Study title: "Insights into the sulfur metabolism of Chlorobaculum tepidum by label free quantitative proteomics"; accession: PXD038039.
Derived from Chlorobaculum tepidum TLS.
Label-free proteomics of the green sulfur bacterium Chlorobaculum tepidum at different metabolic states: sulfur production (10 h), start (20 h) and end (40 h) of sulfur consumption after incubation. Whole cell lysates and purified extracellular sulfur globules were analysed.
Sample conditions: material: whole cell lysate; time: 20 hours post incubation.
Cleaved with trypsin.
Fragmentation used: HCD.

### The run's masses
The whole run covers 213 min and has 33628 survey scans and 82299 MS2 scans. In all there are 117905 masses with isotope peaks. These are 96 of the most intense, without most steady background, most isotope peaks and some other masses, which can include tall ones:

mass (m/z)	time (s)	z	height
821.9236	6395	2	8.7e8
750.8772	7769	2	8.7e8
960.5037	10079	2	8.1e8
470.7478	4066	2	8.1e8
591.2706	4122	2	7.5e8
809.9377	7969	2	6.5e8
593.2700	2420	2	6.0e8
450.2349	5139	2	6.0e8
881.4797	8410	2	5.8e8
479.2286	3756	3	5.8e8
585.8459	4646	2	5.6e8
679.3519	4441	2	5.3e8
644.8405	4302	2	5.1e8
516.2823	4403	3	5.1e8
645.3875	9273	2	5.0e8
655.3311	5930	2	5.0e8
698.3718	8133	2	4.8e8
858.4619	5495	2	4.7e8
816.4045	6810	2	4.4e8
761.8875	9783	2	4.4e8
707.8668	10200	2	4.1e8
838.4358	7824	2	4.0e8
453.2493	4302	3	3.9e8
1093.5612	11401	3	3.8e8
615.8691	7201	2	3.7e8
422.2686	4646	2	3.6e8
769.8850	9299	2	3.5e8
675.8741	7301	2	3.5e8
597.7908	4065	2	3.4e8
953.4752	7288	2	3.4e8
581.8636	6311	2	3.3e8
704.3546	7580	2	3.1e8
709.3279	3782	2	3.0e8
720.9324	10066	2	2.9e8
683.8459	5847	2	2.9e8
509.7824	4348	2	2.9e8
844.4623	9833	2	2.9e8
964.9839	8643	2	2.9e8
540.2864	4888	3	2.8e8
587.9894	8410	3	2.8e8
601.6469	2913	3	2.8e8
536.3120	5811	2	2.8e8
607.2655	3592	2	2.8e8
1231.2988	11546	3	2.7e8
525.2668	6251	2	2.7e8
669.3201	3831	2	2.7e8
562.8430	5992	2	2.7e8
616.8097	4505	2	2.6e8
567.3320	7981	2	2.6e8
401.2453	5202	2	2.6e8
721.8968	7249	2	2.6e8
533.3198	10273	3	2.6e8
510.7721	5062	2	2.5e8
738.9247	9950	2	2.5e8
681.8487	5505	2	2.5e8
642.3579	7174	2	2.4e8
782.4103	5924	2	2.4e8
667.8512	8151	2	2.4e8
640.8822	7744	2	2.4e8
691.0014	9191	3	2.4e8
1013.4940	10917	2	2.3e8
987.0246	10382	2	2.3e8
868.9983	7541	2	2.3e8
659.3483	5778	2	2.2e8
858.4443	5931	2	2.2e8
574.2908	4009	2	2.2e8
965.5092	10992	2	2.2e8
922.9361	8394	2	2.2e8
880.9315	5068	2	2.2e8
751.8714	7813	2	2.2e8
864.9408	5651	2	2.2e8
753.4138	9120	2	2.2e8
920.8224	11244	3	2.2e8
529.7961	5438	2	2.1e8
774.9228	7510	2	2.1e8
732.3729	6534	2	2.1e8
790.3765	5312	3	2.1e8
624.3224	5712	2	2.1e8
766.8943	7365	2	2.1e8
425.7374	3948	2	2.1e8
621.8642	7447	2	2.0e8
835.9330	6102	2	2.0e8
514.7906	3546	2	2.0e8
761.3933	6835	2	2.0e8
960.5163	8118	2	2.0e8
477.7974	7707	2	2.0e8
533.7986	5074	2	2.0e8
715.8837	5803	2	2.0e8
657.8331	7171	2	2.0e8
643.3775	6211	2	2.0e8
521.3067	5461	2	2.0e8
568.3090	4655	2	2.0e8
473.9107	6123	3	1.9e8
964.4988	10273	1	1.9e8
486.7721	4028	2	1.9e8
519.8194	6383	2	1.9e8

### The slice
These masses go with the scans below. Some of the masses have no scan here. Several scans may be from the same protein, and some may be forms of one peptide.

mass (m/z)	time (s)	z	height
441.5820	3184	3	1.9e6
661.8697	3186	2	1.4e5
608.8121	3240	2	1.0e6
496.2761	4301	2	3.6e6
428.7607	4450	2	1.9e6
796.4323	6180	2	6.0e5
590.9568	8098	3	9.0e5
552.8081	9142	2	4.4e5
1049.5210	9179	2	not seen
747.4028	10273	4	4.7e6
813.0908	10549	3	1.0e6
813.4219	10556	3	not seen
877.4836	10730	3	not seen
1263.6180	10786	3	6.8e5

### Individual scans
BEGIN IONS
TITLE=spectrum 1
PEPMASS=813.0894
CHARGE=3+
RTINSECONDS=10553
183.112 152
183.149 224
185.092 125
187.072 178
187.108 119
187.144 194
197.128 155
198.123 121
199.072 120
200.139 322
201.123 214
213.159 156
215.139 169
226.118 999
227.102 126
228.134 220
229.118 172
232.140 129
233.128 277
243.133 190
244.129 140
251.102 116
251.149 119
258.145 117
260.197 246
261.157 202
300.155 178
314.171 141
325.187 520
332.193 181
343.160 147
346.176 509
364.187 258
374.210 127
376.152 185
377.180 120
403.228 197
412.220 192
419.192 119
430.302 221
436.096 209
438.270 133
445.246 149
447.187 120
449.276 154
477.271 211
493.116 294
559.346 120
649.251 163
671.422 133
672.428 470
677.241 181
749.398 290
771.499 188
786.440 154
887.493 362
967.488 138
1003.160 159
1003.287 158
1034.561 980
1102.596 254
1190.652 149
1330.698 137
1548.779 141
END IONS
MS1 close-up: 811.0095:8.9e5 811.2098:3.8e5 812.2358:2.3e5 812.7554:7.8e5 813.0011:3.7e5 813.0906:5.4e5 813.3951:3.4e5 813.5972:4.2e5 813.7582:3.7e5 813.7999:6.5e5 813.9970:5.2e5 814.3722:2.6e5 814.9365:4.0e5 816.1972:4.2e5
Peak identities: 325.187 = PQV internal | 346.176 = b3-H2O | 672.428 = y6 | 364.187 = b3 | 1102.596 = y10 | 260.197 = y2 | 430.302 = y4 | 201.123 = b2 | 477.271 = b4 | 412.220 = PQVS internal | 771.499 = y7 | 376.152 = PYD internal | 677.241 = PYDADD internal | 300.155 = EAV internal | 449.276 = a4 | 183.112 = b2-H2O | 1548.779 = y14 | 314.171 = LEA internal | 438.270 = LPQV internal | 374.210 = YLP internal | 447.187 = PYDA internal | 559.346 = y5
Suggested sequence: ISYLPQVSPYDADDTVLEAVLK with an M+1 precursor
Confidence: strong
Other contenders: none

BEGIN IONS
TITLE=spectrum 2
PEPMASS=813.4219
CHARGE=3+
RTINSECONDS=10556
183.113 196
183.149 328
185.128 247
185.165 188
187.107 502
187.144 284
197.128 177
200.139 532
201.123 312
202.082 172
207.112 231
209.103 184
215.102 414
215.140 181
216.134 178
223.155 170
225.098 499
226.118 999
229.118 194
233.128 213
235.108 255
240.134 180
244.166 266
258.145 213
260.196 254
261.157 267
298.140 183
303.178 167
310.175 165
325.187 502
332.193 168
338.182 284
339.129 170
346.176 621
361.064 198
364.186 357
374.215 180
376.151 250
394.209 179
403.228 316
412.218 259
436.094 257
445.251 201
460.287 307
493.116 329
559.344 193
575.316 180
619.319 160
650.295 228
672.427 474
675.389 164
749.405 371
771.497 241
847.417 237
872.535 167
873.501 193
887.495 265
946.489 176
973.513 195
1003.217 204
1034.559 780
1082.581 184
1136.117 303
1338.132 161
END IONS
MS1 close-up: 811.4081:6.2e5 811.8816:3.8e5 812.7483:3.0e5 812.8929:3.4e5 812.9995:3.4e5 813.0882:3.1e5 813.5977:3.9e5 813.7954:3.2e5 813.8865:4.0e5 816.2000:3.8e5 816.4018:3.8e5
Peak identities: 346.176 = b3-H2O | 672.427 = y6 | 364.186 = b3 | 201.123 = b2 | 260.196 = y2 | 771.497 = y7 | 183.113 = b2-H2O | 559.344 = y5 | 872.535 = y8
Suggested sequence: ISYLPQVSPYDADDTVLEAVLK with an M+2 precursor
Confidence: moderate
Other contenders: ISYLPQ[Deamidated]VSPYDADDTVLEAVLK with an M+1 precursor, very weak

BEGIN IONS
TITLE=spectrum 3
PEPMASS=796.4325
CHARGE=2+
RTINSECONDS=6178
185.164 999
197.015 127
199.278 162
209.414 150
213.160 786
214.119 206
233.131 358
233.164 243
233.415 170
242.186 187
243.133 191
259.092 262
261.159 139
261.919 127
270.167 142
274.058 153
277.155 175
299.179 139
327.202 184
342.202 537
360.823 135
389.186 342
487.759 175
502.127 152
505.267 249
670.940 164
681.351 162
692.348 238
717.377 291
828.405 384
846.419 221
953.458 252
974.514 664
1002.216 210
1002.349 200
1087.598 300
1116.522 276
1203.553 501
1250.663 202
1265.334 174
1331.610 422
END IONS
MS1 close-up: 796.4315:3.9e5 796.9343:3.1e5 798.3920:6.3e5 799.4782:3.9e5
Peak identities: 185.164 = a2 | 213.160 = b2 | 974.514 = y8 | 342.202 = b3 | 828.405 = y7-H2O | 1087.598 = y9 | 717.377 = y6 | 259.092 = EE internal | 505.267 = b4 | 846.419 = y7 | 1250.663 = y10 | 243.133 = IE internal | 242.186 = y2-H2O | 277.155 = YI internal | 487.759 = y8²⁺ | 681.351 = y11-H2O²⁺
Suggested sequence: VIEYIKEEAEQIK
Confidence: very strong
Other contenders: none

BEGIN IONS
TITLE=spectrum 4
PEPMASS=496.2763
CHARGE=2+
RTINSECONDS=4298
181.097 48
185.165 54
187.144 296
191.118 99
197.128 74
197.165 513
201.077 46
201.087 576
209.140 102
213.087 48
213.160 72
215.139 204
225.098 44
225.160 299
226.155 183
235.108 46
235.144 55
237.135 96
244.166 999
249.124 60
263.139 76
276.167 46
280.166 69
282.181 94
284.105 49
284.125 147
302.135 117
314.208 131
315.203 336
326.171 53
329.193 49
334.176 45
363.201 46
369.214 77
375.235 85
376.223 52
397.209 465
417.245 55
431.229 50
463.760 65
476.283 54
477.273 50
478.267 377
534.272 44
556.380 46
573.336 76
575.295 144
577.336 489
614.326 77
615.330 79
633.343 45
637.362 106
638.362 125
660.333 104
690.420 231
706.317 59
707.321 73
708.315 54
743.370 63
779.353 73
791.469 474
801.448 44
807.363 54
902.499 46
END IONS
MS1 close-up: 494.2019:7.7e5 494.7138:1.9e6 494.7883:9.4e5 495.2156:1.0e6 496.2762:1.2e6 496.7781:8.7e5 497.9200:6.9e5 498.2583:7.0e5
Peak identities: 244.166 = y2 | 201.087 = b2 | 577.336 = y5 | 791.469 = y7 | 397.209 = b4-H2O | 478.267 = y4 | 315.203 = y3 | 187.144 = TL-CO internal | 690.420 = y6 | 215.139 = TL internal | 226.155 = y2-H2O | 284.125 = b3-H2O | 314.208 = TLV internal | 302.135 = b3 | 263.139 = VY internal | 197.128 = TL-H2O internal | 213.160 = LV internal | 235.144 = VY-CO internal | 185.165 = LV-CO internal | 376.223 = LVY internal | 431.229 = VYAP internal | 477.273 = TLVY internal | 902.499 = y8-H2O | 235.108 = YA internal | 334.176 = VYA internal
Suggested sequence: AETLVYAPK
Confidence: very strong
Other contenders: none

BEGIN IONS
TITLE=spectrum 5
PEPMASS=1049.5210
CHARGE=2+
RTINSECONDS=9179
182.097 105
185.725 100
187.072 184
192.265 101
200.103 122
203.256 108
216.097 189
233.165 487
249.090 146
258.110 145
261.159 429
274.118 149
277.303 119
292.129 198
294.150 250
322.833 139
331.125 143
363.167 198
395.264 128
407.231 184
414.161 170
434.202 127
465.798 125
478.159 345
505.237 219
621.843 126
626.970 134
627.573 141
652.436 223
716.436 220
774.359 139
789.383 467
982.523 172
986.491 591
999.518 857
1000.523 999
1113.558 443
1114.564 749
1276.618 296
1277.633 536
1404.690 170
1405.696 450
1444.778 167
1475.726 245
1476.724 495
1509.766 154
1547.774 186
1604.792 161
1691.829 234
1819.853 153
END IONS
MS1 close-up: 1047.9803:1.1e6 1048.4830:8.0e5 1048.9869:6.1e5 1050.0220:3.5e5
Peak identities: 1000.523 = y10 iso1 | 999.518 = y10 | 233.165 = a2 | 789.383 = y8 | 1113.558 = y11 | 261.159 = b2 | 1276.618 = y12 | 1475.726 = y14 | 505.237 = y5 | 363.167 = AQY internal | 292.129 = FSG internal | 216.097 = SGA internal | 1404.690 = y13 | 1819.853 = y18-H2O | 274.118 = FSG-H2O internal | 331.125 = SGGE internal | 434.202 = AAQY internal | 200.103 = GAA internal
Suggested sequence: FLFSGAAQYNPIGNLSGGER
Confidence: strong
Other contenders: none

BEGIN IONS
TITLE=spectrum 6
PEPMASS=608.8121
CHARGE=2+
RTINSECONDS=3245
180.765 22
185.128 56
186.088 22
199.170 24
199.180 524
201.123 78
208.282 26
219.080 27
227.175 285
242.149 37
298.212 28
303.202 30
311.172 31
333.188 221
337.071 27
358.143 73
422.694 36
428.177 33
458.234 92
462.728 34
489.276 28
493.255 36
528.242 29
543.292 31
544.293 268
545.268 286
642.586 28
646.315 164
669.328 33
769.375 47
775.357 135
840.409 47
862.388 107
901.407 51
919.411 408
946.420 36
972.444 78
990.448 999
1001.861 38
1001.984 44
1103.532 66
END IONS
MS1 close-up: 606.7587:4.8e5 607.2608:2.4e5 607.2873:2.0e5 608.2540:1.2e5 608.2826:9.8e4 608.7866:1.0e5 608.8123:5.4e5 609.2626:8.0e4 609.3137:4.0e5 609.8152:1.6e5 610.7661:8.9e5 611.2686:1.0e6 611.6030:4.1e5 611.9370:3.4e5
Peak identities: 990.448 = y10 | 199.180 = a2 | 919.411 = y9 | 545.268 = y5 | 227.175 = b2 | 333.188 = y3 | 646.315 = y6 | 775.357 = y7 | 862.388 = y8 | 972.444 = y10-H2O | 1103.532 = y11 | 185.128 = LA internal | 901.407 = y9-H2O | 242.149 = LAG internal | 422.694 = y8-H2O²⁺ | 528.242 = y5-NH3 | 298.212 = b3
Suggested sequence: ILAGSETPDTGR
Confidence: very strong
Other contenders: none

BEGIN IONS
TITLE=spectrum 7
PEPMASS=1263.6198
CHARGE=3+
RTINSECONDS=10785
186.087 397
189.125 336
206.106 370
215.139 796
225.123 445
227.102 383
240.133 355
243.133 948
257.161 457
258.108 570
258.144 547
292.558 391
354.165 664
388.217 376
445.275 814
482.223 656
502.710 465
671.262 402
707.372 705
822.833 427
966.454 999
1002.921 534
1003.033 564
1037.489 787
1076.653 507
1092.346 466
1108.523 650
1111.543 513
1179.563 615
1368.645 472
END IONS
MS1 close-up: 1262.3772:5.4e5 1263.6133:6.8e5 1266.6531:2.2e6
Peak identities: 966.454 = y9 | 243.133 = b2 | 445.275 = y4 | 215.139 = a2 | 1037.489 = y10 | 707.372 = y6 | 354.165 = b3-H2O | 482.223 = b4-H2O | 1108.523 = y11 | 1179.563 = y12 | 258.108 = EQ internal | 258.144 = y2-NH3 | 257.161 = y2-H2O | 225.123 = b2-H2O | 186.087 = NA internal
Suggested sequence: ELEQLEQAIAEAEERQEAINAELAAAGSDFDAVQK with an M+2 precursor
Confidence: weak
Other contenders: none

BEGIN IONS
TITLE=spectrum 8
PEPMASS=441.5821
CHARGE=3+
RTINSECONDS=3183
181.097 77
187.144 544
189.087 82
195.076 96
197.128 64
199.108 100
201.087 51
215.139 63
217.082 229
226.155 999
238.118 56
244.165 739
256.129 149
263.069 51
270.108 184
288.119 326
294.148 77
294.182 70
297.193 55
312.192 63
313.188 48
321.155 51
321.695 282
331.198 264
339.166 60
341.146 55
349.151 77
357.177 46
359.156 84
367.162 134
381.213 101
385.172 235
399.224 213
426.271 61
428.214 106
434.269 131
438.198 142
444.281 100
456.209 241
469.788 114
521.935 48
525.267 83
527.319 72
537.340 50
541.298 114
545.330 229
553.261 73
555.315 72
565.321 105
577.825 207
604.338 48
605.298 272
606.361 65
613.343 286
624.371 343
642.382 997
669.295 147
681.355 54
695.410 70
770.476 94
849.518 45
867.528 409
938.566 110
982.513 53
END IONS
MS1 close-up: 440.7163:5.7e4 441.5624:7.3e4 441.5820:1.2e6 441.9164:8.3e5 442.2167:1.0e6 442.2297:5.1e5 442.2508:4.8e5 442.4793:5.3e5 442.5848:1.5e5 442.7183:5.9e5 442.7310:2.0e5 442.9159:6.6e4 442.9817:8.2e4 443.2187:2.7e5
Peak identities: 226.155 = y2-H2O | 642.382 = y6 | 244.165 = y2 | 187.144 = TL-CO internal | 867.528 = y8 | 624.371 = y6-H2O | 288.119 = ASE internal | 613.343 = y12²⁺ | 321.695 = y6²⁺ | 331.198 = y3 | 456.209 = b5 | 385.172 = b4 | 545.330 = y5 | 217.082 = SE internal | 399.224 = PTLS internal | 577.825 = y11²⁺ | 270.108 = ASE-H2O internal | 256.129 = b3 | 438.198 = b5-H2O | 367.162 = b4-H2O | 434.269 = y8²⁺ | 469.788 = y9²⁺ | 938.566 = y9 | 428.214 = a5 | 199.108 = PT internal | 444.281 = y4 | 770.476 = y7 | 359.156 = ASEA internal | 525.267 = a6 | 189.087 = SE-CO internal | 181.097 = PT-H2O internal | 553.261 = b6 | 527.319 = y5-H2O | 294.182 = PTL-H2O internal | 197.128 = TL-H2O internal | 215.139 = TL internal | 312.192 = PTL internal | 426.271 = y4-H2O | 238.118 = b3-H2O | 297.193 = APK internal | 681.355 = b7 | 201.087 = EA internal | 537.340 = PKPTL internal | 604.338 = y12-H2O²⁺ | 313.188 = y3-H2O | 357.177 = a4 | 849.518 = y8-H2O
Suggested sequence: PASEAPKPTLSPK
Confidence: very strong
Other contenders: none

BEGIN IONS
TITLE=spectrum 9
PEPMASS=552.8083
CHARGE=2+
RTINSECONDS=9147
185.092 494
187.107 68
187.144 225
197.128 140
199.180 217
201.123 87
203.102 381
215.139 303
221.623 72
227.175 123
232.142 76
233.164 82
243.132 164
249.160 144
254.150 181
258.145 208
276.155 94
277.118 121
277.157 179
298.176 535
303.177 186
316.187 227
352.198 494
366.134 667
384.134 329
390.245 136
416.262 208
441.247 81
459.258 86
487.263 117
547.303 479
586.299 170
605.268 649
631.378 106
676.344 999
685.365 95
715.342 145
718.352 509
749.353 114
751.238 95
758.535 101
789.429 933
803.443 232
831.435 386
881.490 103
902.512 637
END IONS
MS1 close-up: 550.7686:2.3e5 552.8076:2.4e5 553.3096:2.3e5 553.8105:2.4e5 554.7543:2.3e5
Peak identities: 676.344 = y6 | 789.429 = y7 | 902.512 = y8 | 298.176 = b3-H2O | 185.092 = b2-H2O | 547.303 = y5 | 203.102 = b2 | 215.139 = TL internal | 316.187 = b3 | 187.144 = TL-CO internal | 199.180 = LL-CO internal | 416.262 = y4 | 303.177 = y3 | 243.132 = LE internal | 197.128 = TL-H2O internal | 227.175 = LL internal | 232.142 = y2
Suggested sequence: TTLLEMIAGR
Confidence: very strong
Other contenders: none
Likely interfering peptide: RFGEDLLLEAYPVH, 3+, precursor 553.62. Ions: 352.198 = y3 | 586.299 = y5 | 605.268 = b5 | 715.342 = y6 | 718.352 = b6 | 831.435 = b7

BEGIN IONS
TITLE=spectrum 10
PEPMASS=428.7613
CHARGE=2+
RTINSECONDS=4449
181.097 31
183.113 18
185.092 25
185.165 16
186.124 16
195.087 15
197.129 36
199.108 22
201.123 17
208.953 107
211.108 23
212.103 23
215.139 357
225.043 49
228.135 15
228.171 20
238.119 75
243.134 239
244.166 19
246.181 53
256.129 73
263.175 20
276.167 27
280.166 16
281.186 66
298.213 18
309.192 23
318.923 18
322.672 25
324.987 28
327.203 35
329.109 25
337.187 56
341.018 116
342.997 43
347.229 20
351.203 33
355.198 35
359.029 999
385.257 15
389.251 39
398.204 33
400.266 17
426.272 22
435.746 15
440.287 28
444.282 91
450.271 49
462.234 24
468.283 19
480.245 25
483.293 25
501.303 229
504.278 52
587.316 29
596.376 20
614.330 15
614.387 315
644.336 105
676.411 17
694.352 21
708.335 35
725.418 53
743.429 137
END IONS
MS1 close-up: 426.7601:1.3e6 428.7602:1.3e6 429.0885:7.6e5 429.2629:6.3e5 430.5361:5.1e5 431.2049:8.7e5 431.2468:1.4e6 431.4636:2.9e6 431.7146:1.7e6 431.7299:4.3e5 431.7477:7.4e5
Peak identities: 215.139 = a2 | 614.387 = y6 | 243.134 = b2 | 501.303 = y5 | 743.429 = y7 | 444.282 = y4 | 238.119 = GPT-H2O internal | 256.129 = GPT internal | 246.181 = y2 | 725.418 = y7-H2O | 355.198 = GPTV internal | 483.293 = y5-H2O | 426.272 = y4-H2O | 596.376 = y6-H2O | 347.229 = y3 | 228.171 = y2-H2O
Suggested sequence: IEIGPTVK
Confidence: very strong
Other contenders: none

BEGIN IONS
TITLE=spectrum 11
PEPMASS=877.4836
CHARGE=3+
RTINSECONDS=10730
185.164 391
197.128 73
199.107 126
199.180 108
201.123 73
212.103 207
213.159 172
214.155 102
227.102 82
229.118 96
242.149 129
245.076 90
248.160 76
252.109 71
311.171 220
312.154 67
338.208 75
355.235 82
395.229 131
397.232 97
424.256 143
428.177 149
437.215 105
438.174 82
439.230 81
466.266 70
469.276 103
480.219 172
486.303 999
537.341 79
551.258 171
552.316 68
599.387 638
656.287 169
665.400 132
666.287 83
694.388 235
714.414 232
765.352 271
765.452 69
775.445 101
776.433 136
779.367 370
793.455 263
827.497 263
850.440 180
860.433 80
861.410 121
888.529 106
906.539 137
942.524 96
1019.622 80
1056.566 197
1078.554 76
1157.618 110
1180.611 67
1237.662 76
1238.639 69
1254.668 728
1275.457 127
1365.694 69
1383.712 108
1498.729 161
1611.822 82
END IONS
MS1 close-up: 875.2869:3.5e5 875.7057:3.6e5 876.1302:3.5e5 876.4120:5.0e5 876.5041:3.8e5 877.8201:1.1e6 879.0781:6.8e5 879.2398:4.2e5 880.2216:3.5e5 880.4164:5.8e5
Peak identities: 486.303 = y4 | 1254.668 = y11 | 599.387 = y5 | 185.164 = VL-CO internal | 793.455 = b8 | 827.497 = y7 | 694.388 = b7 | 714.414 = y6 | 311.171 = PNV internal | 212.103 = PN internal | 1056.566 = y9 | 213.159 = VL internal | 656.287 = PTNDLD internal | 1498.729 = y13 | 428.177 = PTND internal | 424.256 = PNVL internal | 906.539 = b9 | 776.433 = b8-NH3 | 395.229 = b4-NH3 | 242.149 = b2 | 199.107 = PT internal | 1157.618 = y10 | 1383.712 = y12 | 888.529 = b9-H2O | 469.276 = y4-NH3 | 214.155 = a2 | 775.445 = b8-H2O | 229.118 = LD internal | 942.524 = y8 | 245.076 = DE internal | 227.102 = EP internal | 1611.822 = y14 | 355.235 = b3 | 1019.622 = b10 | 537.341 = PNVLL internal | 338.208 = b3-NH3 | 201.123 = LD-CO internal | 466.266 = b5-NH3 | 1365.694 = y12-H2O
Suggested sequence: QLIGAPNVLLLDEPTNDLDIPTLR
Confidence: very strong
Other contenders: none

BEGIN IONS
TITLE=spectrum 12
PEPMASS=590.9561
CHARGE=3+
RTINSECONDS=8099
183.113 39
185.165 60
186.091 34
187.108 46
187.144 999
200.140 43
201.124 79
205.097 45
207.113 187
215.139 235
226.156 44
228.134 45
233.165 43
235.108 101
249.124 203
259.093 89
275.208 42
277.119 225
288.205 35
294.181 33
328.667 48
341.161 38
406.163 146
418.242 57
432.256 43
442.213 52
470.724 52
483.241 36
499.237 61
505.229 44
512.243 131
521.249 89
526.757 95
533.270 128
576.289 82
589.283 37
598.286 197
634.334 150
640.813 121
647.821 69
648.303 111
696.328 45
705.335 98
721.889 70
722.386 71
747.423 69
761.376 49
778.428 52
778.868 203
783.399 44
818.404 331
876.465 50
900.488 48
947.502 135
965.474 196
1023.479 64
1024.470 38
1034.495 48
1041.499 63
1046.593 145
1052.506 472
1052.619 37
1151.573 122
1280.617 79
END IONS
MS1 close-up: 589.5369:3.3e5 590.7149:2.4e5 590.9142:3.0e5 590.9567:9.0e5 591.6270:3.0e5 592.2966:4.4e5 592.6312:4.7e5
Peak identities: 187.144 = a2 | 1052.506 = y9 | 818.404 = y7 | 215.139 = b2 | 277.119 = FE internal | 778.868 = y13²⁺ | 249.124 = FE-CO internal | 965.474 = y8 | 207.113 = SF-CO internal | 406.163 = FEE internal | 533.270 = y4 | 1151.573 = y10 | 640.813 = y11²⁺ | 648.303 = y5 | 235.108 = SF internal | 705.335 = y12²⁺ | 526.757 = y9²⁺ | 259.093 = EE internal | 576.289 = y10²⁺ | 1280.617 = y11 | 418.242 = y3 | 761.376 = y6 | 1034.495 = y9-H2O | 187.108 = VS internal | 205.097 = FG internal | 696.328 = y12-H2O²⁺ | 505.229 = FEEV internal | 483.241 = y8²⁺
Suggested sequence: TLFEEVSFGIDDRDK
Confidence: very strong
Other contenders: none

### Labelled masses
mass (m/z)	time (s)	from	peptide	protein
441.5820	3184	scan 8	PASEAPKPTLSPK	ABC transporter, ATP-binding protein (Q8KCV7)
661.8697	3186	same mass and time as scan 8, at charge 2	PASEAPKPTLSPK	ABC transporter, ATP-binding protein (Q8KCV7)
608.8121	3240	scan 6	ILAGSETPDTGR	ABC transporter, ATP-binding protein (Q8KCV7)
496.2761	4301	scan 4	AETLVYAPK	ABC transporter, ATP-binding protein (Q8KCV7)
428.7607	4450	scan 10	IEIGPTVK	ABC transporter, ATP-binding protein (Q8KCV7)
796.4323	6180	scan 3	VIEYIKEEAEQIK	ABC transporter, ATP-binding protein (Q8KCV7)
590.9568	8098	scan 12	TLFEEVSFGIDDRDK	ABC transporter, ATP-binding protein (Q8KCV7)
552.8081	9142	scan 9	TTLLEMIAGR	ABC transporter, ATP-binding protein (Q8KCV7)
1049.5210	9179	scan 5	FLFSGAAQYNPIGNLSGGER	ABC transporter, ATP-binding protein (Q8KCV7)
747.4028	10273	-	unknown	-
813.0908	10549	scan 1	ISYLPQVSPYDADDTVLEAVLK with an M+1 precursor	ABC transporter, ATP-binding protein (Q8KCV7)
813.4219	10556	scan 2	ISYLPQVSPYDADDTVLEAVLK with an M+2 precursor (uncertain)	ABC transporter, ATP-binding protein (Q8KCV7)
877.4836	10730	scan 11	QLIGAPNVLLLDEPTNDLDIPTLR	ABC transporter, ATP-binding protein (Q8KCV7)
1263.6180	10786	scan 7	ELEQLEQAIAEAEERQEAINAELAAAGSDFDAVQK with an M+2 precursor (uncertain)	ABC transporter, ATP-binding protein (Q8KCV7), if the peptide is right

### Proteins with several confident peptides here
- Scans 1, 2, 3, 4, 5, 6, 8, 9, 10, 11 and 12: 10 peptides of ABC transporter, ATP-binding protein (CT1303, Q8KCV7). These scans cover residues 17-31, 48-59, 68-89, 291-299, 359-368, 376-383, 400-412, 428-447, 455-478 and 551-563 of its 634 residues. Scan 7 may belong here too.